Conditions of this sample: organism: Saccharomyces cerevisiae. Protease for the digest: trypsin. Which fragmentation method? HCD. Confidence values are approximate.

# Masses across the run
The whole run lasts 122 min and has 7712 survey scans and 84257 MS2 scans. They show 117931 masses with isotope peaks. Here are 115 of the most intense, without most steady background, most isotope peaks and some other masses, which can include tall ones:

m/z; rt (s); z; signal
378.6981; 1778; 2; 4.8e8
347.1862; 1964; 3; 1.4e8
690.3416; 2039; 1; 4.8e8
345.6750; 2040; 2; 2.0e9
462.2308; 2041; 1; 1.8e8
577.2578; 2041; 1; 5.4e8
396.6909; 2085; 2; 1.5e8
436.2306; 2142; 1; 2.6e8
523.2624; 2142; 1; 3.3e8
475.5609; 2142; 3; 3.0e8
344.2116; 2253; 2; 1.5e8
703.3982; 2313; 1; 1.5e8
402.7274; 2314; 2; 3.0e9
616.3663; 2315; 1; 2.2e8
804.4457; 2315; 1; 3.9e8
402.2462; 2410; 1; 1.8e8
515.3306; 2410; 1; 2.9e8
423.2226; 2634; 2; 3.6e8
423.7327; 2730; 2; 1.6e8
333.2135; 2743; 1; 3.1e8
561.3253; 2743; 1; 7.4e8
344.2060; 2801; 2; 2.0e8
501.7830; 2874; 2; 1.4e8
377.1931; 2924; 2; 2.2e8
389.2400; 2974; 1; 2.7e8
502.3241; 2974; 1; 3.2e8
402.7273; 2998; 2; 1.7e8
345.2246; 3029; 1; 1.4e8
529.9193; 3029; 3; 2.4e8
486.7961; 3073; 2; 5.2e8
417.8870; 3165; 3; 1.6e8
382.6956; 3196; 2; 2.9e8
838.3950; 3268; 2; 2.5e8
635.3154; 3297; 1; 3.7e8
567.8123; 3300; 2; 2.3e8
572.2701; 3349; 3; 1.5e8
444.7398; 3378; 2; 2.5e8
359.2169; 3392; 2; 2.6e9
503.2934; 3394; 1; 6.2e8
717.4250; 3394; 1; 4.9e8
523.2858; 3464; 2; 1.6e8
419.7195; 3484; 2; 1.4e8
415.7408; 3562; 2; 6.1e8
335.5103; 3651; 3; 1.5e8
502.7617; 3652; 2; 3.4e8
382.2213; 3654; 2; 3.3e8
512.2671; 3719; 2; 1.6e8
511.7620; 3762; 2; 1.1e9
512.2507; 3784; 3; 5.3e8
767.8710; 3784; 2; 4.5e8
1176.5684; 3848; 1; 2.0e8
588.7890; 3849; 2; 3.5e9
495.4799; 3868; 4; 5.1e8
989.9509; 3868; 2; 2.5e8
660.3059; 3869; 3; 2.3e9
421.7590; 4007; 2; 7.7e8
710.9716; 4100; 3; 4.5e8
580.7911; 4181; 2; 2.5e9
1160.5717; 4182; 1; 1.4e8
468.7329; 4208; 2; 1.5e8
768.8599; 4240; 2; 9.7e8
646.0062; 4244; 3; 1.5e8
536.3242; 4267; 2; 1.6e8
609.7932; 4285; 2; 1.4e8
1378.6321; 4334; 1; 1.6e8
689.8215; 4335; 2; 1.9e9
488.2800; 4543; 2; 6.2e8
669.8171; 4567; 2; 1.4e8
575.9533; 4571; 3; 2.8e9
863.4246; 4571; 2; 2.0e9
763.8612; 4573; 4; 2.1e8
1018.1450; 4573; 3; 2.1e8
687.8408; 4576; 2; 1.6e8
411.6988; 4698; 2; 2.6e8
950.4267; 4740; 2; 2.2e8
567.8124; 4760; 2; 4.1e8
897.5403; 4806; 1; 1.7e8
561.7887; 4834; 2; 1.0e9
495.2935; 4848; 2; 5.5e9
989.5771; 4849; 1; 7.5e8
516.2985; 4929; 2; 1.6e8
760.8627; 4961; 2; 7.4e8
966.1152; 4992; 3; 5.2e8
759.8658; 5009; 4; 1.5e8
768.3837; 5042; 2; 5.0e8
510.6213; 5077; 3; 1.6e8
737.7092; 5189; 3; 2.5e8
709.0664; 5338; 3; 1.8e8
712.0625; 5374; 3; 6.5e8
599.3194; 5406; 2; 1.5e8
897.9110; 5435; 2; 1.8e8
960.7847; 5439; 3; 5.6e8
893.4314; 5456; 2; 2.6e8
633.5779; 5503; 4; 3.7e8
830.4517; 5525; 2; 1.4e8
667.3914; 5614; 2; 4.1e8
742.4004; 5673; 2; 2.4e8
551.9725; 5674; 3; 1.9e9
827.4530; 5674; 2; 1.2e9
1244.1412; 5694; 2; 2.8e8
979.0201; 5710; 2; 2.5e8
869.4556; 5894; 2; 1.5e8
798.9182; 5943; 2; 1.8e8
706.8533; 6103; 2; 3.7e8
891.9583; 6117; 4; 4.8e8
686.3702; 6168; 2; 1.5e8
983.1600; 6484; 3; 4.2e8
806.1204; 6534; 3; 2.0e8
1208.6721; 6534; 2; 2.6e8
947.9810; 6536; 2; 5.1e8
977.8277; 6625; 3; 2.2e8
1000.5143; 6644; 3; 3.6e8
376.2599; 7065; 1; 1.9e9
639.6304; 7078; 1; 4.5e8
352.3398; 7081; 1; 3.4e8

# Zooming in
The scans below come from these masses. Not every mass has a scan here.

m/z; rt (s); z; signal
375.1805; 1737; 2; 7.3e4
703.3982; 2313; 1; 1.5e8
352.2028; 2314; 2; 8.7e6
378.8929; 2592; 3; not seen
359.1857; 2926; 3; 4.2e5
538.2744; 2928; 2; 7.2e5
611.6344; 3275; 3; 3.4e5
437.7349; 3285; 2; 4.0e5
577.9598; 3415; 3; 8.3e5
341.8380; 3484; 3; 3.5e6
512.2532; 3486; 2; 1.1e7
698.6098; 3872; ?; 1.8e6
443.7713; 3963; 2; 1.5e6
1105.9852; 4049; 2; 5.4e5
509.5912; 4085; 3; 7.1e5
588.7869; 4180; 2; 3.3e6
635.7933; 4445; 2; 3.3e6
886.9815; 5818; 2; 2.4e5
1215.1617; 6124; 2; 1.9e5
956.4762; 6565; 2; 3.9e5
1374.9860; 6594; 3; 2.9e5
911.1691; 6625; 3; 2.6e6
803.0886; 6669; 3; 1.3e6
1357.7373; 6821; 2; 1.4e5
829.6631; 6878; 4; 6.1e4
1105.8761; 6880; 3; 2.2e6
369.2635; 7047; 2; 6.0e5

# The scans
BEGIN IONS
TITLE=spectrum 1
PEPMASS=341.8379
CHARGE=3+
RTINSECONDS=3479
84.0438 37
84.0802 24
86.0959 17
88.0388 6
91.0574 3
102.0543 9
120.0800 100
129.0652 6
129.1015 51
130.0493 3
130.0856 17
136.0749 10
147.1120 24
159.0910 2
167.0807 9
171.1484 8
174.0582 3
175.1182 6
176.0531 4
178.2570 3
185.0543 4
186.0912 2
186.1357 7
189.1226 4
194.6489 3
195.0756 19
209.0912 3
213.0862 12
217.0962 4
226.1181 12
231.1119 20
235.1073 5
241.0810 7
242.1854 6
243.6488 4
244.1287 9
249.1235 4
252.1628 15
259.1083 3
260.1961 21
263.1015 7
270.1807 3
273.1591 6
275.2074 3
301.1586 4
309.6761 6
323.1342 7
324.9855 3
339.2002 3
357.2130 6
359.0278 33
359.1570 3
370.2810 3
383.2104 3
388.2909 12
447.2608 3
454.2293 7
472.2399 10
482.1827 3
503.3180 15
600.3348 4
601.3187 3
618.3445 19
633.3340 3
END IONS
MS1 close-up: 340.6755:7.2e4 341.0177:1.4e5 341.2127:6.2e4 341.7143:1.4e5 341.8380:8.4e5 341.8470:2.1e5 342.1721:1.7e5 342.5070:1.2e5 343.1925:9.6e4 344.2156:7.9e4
Peaks accounted for:
- 147.1120: y1
- 260.1961: y2
- 388.2909: y3
- 194.6489: y3^2+
- 503.3180: y4
- 252.1628: y4^2+
- 618.3445: y5
- 309.6761: y5^2+
- 383.2104: y6^2+
- 129.1015: y1-H2O
- 130.0856: y1-NH3
- 242.1854: y2-H2O
- 370.2810: y3-H2O
- 186.1357: y3-NH3^2+
- 243.6488: y4-NH3^2+
- 600.3348: y5-H2O
- 601.3187: y5-NH3
- 241.0810: b2-H2O
- 102.0543: a1
- 235.1073: int(FD-CO)
- 244.1287: int(DK)
- 263.1015: int(FD)
- 357.2130: int(DKL)
- 359.1570: int(DDK)
- 472.2399: int(DDKL)
- 84.0438: immonium E-H2O
- 84.0802: immonium K-NH3
- 86.0959: immonium L/I
- 88.0388: immonium D
- 120.0800: immonium F
Possible peptides:
1. EEFDDKLK - 99%

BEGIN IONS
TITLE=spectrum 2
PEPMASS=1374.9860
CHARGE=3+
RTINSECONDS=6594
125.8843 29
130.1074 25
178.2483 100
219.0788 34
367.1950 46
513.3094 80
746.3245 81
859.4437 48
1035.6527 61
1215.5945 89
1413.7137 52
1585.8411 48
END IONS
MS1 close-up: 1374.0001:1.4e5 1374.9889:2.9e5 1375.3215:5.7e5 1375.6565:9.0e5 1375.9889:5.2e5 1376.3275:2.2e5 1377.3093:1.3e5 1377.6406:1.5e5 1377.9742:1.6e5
Peaks accounted for:
- 367.1950: y3
- 746.3245: y6
- 1215.5945: y10
- 1585.8411: y14
- 219.0788: b2
Possible peptides:
1. M[+15.9949]ADQC[+71.0371]DGLQGFLFTHSLGGGTGSGLGSLLLENLSYEYGK - 60%

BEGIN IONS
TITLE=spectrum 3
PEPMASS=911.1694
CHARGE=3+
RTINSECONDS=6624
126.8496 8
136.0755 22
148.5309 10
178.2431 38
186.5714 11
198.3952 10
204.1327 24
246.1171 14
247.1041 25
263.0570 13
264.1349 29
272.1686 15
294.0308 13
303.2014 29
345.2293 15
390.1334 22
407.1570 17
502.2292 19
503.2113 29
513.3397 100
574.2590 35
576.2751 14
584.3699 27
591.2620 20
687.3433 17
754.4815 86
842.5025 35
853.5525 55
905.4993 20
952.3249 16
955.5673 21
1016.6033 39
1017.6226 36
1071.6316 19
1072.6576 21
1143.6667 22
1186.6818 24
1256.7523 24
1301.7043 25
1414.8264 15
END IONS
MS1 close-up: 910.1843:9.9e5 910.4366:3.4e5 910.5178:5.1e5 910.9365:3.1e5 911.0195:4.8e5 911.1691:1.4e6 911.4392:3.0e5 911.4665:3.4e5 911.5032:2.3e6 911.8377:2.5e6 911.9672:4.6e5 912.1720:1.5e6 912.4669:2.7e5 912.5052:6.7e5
Peaks accounted for:
- 204.1327: y2
- 303.2014: y3
- 513.3397: y5
- 584.3699: y6
- 754.4815: y8
- 853.5525: y9
- 1016.6033: y10
- 1414.8264: y14
- 407.1570: b3
- 390.1334: b3-NH3
- 502.2292: b4-H2O
- 503.2113: b4-NH3
- 574.2590: b5-NH3
- 687.3433: b6-NH3
- 264.1349: a2
- 905.4993: precursor-NH3^3+
- 136.0755: immonium Y
Possible peptides:
1. QYDLAIELENKLDGIYVGIAPLVGK - 90%

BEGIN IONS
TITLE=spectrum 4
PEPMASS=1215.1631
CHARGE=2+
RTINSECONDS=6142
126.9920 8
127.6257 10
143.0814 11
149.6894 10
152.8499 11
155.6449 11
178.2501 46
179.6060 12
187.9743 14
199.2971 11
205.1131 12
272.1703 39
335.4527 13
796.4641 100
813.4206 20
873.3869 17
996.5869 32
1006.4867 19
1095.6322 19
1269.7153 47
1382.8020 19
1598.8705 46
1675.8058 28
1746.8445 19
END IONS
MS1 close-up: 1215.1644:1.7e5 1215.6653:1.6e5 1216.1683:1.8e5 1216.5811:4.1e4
Peaks accounted for:
- 272.1703: y2
- 796.4641: y7
- 996.5869: y9
- 1269.7153: y12
- 1382.8020: y13
- 1598.8705: y15
- 813.4206: b8-H2O
Possible peptides:
1. IVTSETTVTDISSVSIPSNLIPR - 90%

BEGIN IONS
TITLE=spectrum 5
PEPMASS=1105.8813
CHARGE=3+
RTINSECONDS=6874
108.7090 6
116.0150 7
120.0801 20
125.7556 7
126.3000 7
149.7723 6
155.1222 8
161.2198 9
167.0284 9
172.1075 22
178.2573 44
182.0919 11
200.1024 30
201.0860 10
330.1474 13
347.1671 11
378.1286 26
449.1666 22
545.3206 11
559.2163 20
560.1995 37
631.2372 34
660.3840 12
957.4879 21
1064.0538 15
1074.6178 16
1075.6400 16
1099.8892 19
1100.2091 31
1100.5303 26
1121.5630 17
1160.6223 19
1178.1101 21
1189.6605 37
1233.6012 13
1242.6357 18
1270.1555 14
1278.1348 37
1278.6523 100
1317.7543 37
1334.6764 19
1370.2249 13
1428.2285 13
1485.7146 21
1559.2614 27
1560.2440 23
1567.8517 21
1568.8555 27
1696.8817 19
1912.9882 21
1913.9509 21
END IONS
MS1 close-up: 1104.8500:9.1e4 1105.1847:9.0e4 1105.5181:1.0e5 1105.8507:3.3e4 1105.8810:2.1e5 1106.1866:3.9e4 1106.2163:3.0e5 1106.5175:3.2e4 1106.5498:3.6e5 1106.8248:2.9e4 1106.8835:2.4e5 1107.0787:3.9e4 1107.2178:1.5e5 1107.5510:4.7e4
Peaks accounted for:
- 660.3840: y5
- 1074.6178: y9
- 1189.6605: y10
- 1317.7543: y11
- 1567.8517: y13
- 1696.8817: y14
- 1912.9882: y16
- 1064.0538: y18^2+
- 1121.5630: y19^2+
- 1178.1101: y20^2+
- 1242.6357: y21^2+
- 1278.1348: y22^2+
- 1334.6764: y23^2+
- 1370.2249: y24^2+
- 200.1024: b2
- 347.1671: b3
- 1233.6012: y21-H2O^2+
- 182.0919: b2-H2O
- 330.1474: b3-NH3
- 559.2163: b5-H2O
- 560.1995: b5-NH3
- 631.2372: b6-NH3
- 172.1075: a2
- 1099.8892: precursor-H2O^3+
- 1100.2091: precursor-NH3^3+
- 201.0860: int(AE)
- 378.1286: int(FDD)
- 449.1666: int(AFDD)
- 120.0801: immonium F
- 1568.8555: y13 iso1
Possible peptides:
1. QAFDDAIAELDTLSEESYKDSTLIMQLLR - 99%

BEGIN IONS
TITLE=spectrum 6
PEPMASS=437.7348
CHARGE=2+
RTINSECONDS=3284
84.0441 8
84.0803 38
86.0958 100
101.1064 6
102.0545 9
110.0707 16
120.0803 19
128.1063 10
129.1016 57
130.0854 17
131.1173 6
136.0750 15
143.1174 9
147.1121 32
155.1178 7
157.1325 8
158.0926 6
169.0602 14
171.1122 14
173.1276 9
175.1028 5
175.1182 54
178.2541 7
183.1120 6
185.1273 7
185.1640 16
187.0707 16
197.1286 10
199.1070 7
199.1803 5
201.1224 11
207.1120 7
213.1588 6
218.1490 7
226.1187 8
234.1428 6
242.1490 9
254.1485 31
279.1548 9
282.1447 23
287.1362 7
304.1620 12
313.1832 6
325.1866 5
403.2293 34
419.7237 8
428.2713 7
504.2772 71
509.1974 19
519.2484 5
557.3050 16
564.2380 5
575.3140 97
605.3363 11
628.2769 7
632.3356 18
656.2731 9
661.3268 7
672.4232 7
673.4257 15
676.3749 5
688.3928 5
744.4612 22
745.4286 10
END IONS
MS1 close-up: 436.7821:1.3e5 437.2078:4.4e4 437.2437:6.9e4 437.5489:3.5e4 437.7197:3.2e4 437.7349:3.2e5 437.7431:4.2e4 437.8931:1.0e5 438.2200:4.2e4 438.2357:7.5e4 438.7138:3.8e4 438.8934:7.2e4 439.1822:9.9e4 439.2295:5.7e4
Peaks accounted for:
- 175.1182: y1
- 304.1620: y2
- 403.2293: y3
- 504.2772: y4
- 575.3140: y5
- 688.3928: y6
- 745.4286: y7
- 187.0707: b2
- 158.0926: y1-NH3
- 287.1362: y2-NH3
- 557.3050: y5-H2O
- 279.1548: y5-H2O^2+
- 169.0602: b2-H2O
- 282.1447: b3-H2O
- 102.0545: a1
- 143.1174: int(GI-CO)
- 157.1325: int(IA-CO)
- 171.1122: int(GI)
- 173.1276: int(TV-CO)
- 183.1120: int(TV-H2O)
- 185.1273: int(IA)
- 201.1224: int(TV)
- 242.1490: int(GIA)
- 84.0441: immonium E-H2O
- 86.0958: immonium L/I
Possible peptides:
1. EGIATVER - 99%

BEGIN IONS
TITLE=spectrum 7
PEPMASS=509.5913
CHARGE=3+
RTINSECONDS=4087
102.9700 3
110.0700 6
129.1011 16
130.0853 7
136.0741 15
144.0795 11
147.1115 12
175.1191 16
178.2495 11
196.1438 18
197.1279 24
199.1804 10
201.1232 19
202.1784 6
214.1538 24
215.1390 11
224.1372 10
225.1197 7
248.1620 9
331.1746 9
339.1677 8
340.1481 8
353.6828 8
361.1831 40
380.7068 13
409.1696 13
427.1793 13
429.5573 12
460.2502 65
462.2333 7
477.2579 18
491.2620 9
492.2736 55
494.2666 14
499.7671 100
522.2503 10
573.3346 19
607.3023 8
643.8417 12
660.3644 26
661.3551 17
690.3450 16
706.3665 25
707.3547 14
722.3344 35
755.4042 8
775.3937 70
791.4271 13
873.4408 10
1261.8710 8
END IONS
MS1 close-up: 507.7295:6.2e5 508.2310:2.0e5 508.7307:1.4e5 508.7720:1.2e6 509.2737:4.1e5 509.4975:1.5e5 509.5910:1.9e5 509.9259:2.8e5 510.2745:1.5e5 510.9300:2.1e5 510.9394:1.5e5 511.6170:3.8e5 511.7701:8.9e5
Peaks accounted for:
- 147.1115: y1
- 248.1620: y2
- 492.2736: y4
- 607.3023: y5
- 722.3344: y6
- 707.3547: y12^2+
- 706.3665: b6
- 353.6828: b6^2+
- 129.1011: y1-H2O
- 130.0853: y1-NH3
- 199.1804: a2
- 427.1793: int(VDDP)
- 110.0700: immonium H
Possible peptides:
1. LIHNNNVDDPFTK - 99%
Another precursor seems to contribute: QLDSIVGER (2+, m/z 508.77): y1 175.1191, y3 361.1831, y4 460.2502, y5 573.3346, y6 660.3644, y7 775.3937

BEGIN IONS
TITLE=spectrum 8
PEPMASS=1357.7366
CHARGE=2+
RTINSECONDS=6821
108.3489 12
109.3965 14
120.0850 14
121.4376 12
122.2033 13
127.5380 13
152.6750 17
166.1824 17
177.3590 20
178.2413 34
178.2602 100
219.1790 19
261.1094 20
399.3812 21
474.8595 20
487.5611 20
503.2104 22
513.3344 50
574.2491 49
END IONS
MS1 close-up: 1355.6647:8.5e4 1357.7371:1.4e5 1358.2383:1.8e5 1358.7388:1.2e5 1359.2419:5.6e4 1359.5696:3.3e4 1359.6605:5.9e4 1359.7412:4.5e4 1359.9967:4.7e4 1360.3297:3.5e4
Peaks accounted for:
- 513.3344: y5
- 503.2104: b4
- 574.2491: b5
Possible peptides:
1. (pyro)-QYDLAIELENKLDGIYVGIAPLVGK - 60%

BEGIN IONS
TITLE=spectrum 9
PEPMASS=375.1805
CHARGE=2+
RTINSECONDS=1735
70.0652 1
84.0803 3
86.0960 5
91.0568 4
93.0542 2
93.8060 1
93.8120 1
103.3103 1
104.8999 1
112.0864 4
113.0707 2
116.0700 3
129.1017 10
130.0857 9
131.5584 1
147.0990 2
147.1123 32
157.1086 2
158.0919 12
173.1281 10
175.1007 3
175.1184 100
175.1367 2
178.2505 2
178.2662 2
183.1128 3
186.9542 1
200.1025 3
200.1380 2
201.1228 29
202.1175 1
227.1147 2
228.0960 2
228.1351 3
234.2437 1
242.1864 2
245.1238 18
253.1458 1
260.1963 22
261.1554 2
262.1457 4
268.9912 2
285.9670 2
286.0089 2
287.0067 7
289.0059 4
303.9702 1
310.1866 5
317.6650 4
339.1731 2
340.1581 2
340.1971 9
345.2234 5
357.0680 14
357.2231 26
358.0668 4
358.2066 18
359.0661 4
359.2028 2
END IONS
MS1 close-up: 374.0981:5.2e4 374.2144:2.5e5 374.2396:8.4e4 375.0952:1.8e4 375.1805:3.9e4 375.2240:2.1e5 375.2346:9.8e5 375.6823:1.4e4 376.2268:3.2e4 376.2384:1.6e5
Peaks accounted for: none
Possible peptides: unassigned

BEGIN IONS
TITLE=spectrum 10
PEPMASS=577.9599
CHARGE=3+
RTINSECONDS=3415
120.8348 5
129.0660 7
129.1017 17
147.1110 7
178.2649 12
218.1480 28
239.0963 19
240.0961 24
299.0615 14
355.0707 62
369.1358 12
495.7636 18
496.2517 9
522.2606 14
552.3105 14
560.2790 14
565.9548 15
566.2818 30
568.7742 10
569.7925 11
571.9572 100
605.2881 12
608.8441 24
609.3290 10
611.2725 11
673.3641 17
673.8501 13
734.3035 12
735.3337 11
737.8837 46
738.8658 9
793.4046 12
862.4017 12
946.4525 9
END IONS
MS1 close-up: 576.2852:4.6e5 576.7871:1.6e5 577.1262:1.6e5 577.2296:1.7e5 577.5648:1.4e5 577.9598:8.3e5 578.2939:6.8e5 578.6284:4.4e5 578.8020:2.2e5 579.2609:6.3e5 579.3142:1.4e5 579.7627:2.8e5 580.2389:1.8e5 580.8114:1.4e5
Peaks accounted for:
- 147.1110: y1
- 218.1480: y2
- 605.2881: y5
- 862.4017: y7
- 495.7636: y8^2+
- 552.3105: y9^2+
- 608.8441: y10^2+
- 673.3641: y11^2+
- 737.8837: y12^2+
- 129.1017: y1-H2O
- 793.4046: y13-NH3^2+
- 240.0961: b2-H2O
- 369.1358: b3-H2O
- 611.2725: b5-H2O
- 571.9572: precursor-H2O^3+
Possible peptides:
1. EQEELIKKEEEEAK - 99%

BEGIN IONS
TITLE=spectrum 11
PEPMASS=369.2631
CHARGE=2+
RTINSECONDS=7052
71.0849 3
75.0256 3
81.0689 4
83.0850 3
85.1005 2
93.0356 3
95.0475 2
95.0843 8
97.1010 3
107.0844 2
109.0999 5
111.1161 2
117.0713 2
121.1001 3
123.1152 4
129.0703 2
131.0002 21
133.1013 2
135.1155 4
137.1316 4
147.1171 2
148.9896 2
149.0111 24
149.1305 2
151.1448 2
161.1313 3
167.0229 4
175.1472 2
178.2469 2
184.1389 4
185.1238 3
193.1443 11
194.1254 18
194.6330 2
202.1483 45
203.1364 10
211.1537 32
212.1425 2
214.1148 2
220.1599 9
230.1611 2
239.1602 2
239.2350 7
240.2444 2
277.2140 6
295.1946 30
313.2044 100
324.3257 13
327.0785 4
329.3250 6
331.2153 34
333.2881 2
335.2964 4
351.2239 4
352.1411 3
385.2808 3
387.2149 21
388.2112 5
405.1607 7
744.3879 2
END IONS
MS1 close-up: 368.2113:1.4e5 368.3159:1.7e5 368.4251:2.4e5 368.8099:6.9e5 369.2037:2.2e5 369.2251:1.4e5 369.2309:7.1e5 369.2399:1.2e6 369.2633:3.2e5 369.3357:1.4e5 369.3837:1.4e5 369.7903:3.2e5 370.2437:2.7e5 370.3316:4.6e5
Peaks accounted for: none
Possible peptides: unassigned

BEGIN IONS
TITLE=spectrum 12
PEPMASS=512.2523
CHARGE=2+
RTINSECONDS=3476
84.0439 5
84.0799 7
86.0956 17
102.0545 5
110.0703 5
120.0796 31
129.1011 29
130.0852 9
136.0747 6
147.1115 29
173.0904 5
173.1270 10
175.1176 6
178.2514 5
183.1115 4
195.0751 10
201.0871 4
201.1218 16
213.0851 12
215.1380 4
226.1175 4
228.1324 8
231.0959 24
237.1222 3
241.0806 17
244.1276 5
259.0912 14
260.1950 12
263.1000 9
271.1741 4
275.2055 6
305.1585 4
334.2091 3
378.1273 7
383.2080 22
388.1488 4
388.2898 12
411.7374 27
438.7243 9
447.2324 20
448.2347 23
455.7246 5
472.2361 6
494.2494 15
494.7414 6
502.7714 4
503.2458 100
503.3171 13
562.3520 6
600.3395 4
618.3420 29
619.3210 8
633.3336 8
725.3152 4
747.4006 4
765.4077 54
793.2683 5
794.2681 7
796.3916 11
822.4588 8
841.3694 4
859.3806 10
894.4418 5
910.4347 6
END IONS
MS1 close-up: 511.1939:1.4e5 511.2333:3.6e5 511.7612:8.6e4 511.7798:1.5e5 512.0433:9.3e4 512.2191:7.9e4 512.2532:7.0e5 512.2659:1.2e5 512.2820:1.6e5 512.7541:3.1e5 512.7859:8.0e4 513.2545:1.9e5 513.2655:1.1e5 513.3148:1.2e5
Same neutral mass as scan 1, in a different charge state and at about the same time. Recurring here: scan 1's y1, y2, y3, y4, y5 and y6^2+.
Peaks accounted for:
- 147.1115: y1
- 260.1950: y2
- 388.2898: y3
- 503.3171: y4
- 618.3420: y5
- 765.4077: y6
- 383.2080: y6^2+
- 894.4418: y7
- 259.0912: b2
- 129.1011: y1-H2O
- 130.0852: y1-NH3
- 747.4006: y6-H2O
- 438.7243: y7-H2O^2+
- 241.0806: b2-H2O
- 388.1488: b3-H2O
- 859.3806: b7-H2O
- 102.0545: a1
- 231.0959: a2
- 503.2458: precursor-H2O^2+
- 244.1276: int(DK)
- 263.1000: int(FD)
- 378.1273: int(FDD)
- 472.2361: int(DDKL)
- 84.0439: immonium E-H2O
- 84.0799: immonium K-NH3
- 86.0956: immonium L/I
- 120.0796: immonium F
Possible peptides:
1. EEFDDKLK - 99%

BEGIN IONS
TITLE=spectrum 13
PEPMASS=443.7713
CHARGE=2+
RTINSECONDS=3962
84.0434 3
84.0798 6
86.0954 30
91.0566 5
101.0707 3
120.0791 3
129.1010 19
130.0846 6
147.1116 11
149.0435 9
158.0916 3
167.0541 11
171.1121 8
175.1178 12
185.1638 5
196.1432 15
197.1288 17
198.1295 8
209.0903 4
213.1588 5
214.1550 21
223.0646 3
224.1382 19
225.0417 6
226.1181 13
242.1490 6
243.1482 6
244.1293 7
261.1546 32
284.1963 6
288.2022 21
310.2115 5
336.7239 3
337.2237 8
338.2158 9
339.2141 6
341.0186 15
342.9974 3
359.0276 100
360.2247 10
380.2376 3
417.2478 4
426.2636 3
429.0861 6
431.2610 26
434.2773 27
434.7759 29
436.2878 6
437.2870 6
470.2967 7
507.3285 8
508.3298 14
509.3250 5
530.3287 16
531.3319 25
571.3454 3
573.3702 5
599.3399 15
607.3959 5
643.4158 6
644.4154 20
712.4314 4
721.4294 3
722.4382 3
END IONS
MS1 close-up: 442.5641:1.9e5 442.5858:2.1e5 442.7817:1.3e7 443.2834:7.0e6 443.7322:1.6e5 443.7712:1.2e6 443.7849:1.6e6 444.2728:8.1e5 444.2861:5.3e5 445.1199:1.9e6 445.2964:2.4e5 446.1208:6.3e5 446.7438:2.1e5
Peaks accounted for:
- 175.1178: y1
- 288.2022: y2
- 417.2478: y3
- 530.3287: y4
- 643.4158: y5
- 244.1293: b2
- 470.2967: b4
- 599.3399: b5
- 712.4314: b6
- 158.0916: y1-NH3
- 226.1181: b2-H2O
- 571.3454: a5
- 84.0434: immonium E-H2O
- 84.0798: immonium K-NH3
- 86.0954: immonium L/I
Possible peptides:
1. KDLIELR - 50%
2. KDIIELR - 50%
Mass alone cannot separate the I and L versions.

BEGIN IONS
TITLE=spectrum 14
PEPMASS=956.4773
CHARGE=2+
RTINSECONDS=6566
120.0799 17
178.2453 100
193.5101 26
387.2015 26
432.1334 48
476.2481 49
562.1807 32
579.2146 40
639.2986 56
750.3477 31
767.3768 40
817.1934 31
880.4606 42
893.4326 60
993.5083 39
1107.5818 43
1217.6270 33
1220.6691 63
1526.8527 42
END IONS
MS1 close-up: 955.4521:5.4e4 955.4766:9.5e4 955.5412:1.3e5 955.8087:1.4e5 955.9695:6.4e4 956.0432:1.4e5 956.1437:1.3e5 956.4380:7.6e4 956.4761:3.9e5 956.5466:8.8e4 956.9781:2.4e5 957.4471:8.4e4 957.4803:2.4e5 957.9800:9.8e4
Peaks accounted for:
- 476.2481: y4
- 639.2986: y5
- 767.3768: y6
- 880.4606: y7
- 1107.5818: y9
- 1220.6691: y10
- 432.1334: b4
- 579.2146: b5
- 750.3477: y6-NH3
- 562.1807: b5-NH3
- 120.0799: immonium F
Possible peptides:
1. DSNDFILNLIQYSQNK - 99%

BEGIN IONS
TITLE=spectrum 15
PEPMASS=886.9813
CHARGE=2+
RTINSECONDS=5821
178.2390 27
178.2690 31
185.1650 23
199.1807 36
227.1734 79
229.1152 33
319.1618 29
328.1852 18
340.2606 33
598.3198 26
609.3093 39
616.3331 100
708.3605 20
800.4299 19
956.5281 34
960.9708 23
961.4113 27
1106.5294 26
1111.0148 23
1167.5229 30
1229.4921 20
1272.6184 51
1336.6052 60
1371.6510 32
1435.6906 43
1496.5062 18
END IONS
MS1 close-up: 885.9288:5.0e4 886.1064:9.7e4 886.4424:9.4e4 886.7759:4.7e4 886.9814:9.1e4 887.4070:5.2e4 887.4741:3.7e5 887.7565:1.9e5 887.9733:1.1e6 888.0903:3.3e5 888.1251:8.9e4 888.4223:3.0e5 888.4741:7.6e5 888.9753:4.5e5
Peaks accounted for: none
Possible peptides: no peptide assigned

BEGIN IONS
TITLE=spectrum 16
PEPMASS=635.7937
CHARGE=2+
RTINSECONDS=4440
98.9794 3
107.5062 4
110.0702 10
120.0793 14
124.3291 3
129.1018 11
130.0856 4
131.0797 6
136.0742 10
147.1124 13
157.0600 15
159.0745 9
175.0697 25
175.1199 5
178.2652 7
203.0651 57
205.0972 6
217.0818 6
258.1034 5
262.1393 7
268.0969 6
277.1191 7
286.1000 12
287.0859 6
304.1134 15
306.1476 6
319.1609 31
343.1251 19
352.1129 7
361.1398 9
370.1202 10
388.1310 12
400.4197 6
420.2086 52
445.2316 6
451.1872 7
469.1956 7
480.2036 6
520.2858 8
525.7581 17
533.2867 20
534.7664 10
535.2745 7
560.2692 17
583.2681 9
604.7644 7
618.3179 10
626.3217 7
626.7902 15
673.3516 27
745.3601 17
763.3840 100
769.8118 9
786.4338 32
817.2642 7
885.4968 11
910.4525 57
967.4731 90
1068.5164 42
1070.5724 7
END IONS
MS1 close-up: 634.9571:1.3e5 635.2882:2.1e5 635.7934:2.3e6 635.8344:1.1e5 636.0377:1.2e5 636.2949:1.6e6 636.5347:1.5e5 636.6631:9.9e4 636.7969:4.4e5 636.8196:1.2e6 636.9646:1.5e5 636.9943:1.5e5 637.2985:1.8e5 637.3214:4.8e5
Peaks accounted for:
- 147.1124: y1
- 262.1393: y2
- 319.1609: y3
- 420.2086: y4
- 533.2867: y5
- 763.3840: y7
- 910.4525: y8
- 967.4731: y9
- 1068.5164: y10
- 534.7664: y10^2+
- 203.0651: b2
- 304.1134: b3
- 361.1398: b4
- 129.1018: y1-H2O
- 130.0856: y1-NH3
- 525.7581: y10-H2O^2+
- 583.2681: y11-H2O^2+
- 286.1000: b3-H2O
- 343.1251: b4-H2O
- 175.0697: a2
- 626.7902: precursor-H2O^2+
- 131.0797: int(TG-CO)
- 159.0745: int(TG)
- 205.0972: int(GF)
- 217.0818: int(DT)
- 277.1191: int(FE)
- 445.2316: int(ETLT)
- 120.0793: immonium F
Possible peptides:
1. SDTGFETLTGDK - 99%

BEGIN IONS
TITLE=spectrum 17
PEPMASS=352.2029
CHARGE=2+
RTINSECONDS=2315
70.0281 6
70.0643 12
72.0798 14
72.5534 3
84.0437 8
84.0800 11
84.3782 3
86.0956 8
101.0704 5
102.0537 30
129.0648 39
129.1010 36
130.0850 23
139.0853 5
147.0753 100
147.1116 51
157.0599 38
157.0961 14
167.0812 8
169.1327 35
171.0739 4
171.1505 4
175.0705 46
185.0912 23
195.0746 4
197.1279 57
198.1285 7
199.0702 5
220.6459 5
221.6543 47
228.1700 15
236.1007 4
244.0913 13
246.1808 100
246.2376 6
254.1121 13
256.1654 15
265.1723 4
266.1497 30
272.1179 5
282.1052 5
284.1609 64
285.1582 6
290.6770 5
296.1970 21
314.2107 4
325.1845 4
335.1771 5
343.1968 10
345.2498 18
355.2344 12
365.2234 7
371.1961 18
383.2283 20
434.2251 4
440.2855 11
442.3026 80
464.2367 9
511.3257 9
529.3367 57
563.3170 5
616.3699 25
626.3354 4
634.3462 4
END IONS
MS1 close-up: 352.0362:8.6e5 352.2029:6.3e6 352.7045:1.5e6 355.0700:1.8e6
Peaks accounted for:
- 147.1116: y1
- 246.1808: y2
- 345.2498: y3
- 442.3026: y4
- 221.6543: y4^2+
- 529.3367: y5
- 265.1723: y5^2+
- 616.3699: y6
- 175.0705: b2
- 129.1010: y1-H2O
- 130.0850: y1-NH3
- 228.1700: y2-H2O
- 511.3257: y5-H2O
- 256.1654: y5-H2O^2+
- 157.0599: b2-H2O
- 244.0913: b3-H2O
- 147.0753: a2
- 343.1968: precursor-H2O^2+
- 157.0961: int(SP-CO)
- 167.0812: int(SP-H2O)
- 169.1327: int(PV-CO)
- 185.0912: int(SP)
- 197.1279: int(PV)
- 266.1497: int(SPV-H2O)
- 284.1609: int(SPV)
- 296.1970: int(PVV)
- 383.2283: int(SPVV)
- 70.0643: immonium P
- 72.0798: immonium V
- 84.0800: immonium K-NH3
Possible peptides:
1. SSSPVVK - 99%

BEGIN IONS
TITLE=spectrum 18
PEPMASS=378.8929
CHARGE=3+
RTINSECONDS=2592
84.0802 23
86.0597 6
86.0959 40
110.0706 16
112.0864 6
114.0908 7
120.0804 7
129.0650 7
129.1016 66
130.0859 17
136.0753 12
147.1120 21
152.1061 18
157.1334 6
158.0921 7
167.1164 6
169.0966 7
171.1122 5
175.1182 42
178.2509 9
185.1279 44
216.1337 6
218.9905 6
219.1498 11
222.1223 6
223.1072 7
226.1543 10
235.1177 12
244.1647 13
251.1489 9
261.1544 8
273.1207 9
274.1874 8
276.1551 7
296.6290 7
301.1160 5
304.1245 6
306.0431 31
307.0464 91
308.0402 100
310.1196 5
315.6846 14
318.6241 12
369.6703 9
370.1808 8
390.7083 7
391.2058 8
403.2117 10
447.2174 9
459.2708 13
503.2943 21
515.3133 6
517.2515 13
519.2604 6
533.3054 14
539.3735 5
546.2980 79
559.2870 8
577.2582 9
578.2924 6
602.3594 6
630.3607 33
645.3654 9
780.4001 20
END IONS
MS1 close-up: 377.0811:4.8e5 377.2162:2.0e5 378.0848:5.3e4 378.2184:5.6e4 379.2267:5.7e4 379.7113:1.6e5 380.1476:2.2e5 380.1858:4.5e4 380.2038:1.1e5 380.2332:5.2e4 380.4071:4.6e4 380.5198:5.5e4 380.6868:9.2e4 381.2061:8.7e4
Peaks accounted for:
- 147.1120: y1
- 261.1544: y2
- 447.2174: y4
- 546.2980: y5
- 780.4001: y7
- 390.7083: y7^2+
- 129.1016: y1-H2O
- 130.0859: y1-NH3
- 301.1160: int(GEN)
- 391.2058: int(PHVG)
- 84.0802: immonium K-NH3
- 86.0959: immonium L/I
- 110.0706: immonium H
Possible peptides:
1. ILKPHVGENK - 98%

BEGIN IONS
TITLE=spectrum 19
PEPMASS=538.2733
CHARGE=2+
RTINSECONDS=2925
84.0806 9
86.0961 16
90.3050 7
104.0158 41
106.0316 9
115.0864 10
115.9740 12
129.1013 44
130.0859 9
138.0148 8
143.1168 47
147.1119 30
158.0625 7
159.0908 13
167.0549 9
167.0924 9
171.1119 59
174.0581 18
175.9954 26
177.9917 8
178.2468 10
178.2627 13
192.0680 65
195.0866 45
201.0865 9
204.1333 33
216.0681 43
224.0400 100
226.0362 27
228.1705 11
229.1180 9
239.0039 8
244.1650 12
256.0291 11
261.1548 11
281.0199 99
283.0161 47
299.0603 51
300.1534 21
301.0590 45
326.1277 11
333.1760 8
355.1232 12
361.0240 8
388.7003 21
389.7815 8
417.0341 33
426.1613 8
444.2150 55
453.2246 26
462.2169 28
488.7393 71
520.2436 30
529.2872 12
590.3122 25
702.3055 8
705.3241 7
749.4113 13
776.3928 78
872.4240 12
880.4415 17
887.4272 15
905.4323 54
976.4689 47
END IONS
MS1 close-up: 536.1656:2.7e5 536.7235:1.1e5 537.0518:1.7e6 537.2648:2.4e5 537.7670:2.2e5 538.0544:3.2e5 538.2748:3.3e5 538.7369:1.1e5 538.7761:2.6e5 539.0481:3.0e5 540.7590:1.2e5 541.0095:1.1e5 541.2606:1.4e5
Peaks accounted for:
- 147.1119: y1
- 204.1333: y2
- 333.1760: y3
- 462.2169: y4
- 590.3122: y5
- 776.3928: y6
- 388.7003: y6^2+
- 905.4323: y7
- 453.2246: y7^2+
- 976.4689: y8
- 488.7393: y8^2+
- 171.1119: b2
- 300.1534: b3
- 129.1013: y1-H2O
- 130.0859: y1-NH3
- 887.4272: y7-H2O
- 143.1168: a2
- 84.0806: immonium K-NH3
- 159.0908: immonium W
Possible peptides:
1. VAEWKEEGK - 99%

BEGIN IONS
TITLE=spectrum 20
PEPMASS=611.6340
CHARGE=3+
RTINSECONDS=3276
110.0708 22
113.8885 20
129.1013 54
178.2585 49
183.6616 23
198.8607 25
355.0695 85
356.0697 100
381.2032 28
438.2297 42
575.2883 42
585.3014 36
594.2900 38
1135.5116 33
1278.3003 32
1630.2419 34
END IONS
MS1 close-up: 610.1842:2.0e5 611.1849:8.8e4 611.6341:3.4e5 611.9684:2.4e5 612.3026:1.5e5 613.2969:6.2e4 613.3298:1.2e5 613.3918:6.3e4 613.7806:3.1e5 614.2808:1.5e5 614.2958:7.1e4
Peaks accounted for:
- 438.2297: y4
- 575.2883: y5
- 1135.5116: y11
- 585.3014: b6
- 594.2900: b12^2+
- 129.1013: y1-H2O
- 110.0708: immonium H
Possible peptides:
1. KNIGDGLSSSNNAHSGFK - 90%

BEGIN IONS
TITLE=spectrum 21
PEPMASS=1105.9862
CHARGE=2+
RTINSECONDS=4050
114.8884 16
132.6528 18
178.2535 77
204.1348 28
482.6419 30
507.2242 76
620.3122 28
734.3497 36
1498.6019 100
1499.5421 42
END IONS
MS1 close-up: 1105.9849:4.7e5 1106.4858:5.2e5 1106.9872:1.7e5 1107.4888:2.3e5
Peaks accounted for:
- 204.1348: y2
- 507.2242: y4
- 620.3122: y5
- 734.3497: y6
- 1498.6019: y12
Possible peptides:
1. GLNNTGGVYENNEDNIC[+71.0371]EGK - 90%

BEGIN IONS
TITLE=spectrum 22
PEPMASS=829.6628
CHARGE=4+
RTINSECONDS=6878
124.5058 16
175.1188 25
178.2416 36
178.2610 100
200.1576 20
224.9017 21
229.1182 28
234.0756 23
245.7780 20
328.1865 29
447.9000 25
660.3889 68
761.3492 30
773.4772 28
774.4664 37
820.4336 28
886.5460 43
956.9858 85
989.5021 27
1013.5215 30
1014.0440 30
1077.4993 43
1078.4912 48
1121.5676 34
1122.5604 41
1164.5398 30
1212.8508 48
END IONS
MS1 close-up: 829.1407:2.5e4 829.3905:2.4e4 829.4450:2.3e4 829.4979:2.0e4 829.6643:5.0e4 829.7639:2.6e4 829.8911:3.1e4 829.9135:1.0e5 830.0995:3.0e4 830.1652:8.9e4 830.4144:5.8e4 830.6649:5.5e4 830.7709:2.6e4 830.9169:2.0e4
Peaks accounted for:
- 175.1188: y1
- 660.3889: y5
- 773.4772: y6
- 886.5460: y7
- 956.9858: y16^2+
- 1013.5215: y17^2+
- 1121.5676: y19^2+
- 761.3492: b7
Possible peptides:
1. QAFDDAIAELDTLSEESYKDSTLIMQLLR - 90%

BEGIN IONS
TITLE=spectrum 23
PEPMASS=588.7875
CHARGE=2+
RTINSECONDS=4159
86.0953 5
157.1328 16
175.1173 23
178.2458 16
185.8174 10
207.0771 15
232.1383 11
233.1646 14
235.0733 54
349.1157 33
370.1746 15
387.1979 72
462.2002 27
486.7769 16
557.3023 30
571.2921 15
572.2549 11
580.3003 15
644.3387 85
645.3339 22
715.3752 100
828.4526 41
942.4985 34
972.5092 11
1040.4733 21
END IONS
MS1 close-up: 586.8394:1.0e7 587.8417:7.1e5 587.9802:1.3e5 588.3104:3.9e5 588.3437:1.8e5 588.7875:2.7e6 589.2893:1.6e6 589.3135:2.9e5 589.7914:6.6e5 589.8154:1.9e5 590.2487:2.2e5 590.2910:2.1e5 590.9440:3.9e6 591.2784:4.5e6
Peaks accounted for: none
Possible peptides: no confident match

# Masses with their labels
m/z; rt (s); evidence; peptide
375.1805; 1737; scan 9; no label
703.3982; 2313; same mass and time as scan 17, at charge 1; SSSPVVK
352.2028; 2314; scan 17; SSSPVVK
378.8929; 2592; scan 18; ILKPHVGENK
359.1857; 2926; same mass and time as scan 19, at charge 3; VAEWKEEGK
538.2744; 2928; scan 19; VAEWKEEGK
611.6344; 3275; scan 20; KNIGDGLSSSNNAHSGFK
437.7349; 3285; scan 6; EGIATVER
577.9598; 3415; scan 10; EQEELIKKEEEEAK
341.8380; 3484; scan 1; EEFDDKLK
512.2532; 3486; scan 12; EEFDDKLK
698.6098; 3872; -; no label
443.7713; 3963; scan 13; KDLIELR (I or L uncertain)
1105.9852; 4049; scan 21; GLNNTGGVYENNEDNIC[+71.0371]EGK
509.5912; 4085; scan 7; LIHNNNVDDPFTK
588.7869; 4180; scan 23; no label
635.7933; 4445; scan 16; SDTGFETLTGDK
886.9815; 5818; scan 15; no label
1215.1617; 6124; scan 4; IVTSETTVTDISSVSIPSNLIPR
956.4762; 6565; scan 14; DSNDFILNLIQYSQNK
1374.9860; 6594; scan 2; M[+15.9949]ADQC[+71.0371]DGLQGFLFTHSLGGGTGSGLGSLLLENLSYEYGK (uncertain)
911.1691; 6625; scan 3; QYDLAIELENKLDGIYVGIAPLVGK
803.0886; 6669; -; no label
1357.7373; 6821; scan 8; (pyro)-QYDLAIELENKLDGIYVGIAPLVGK (uncertain)
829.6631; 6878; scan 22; QAFDDAIAELDTLSEESYKDSTLIMQLLR
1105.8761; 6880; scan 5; QAFDDAIAELDTLSEESYKDSTLIMQLLR
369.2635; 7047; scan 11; no label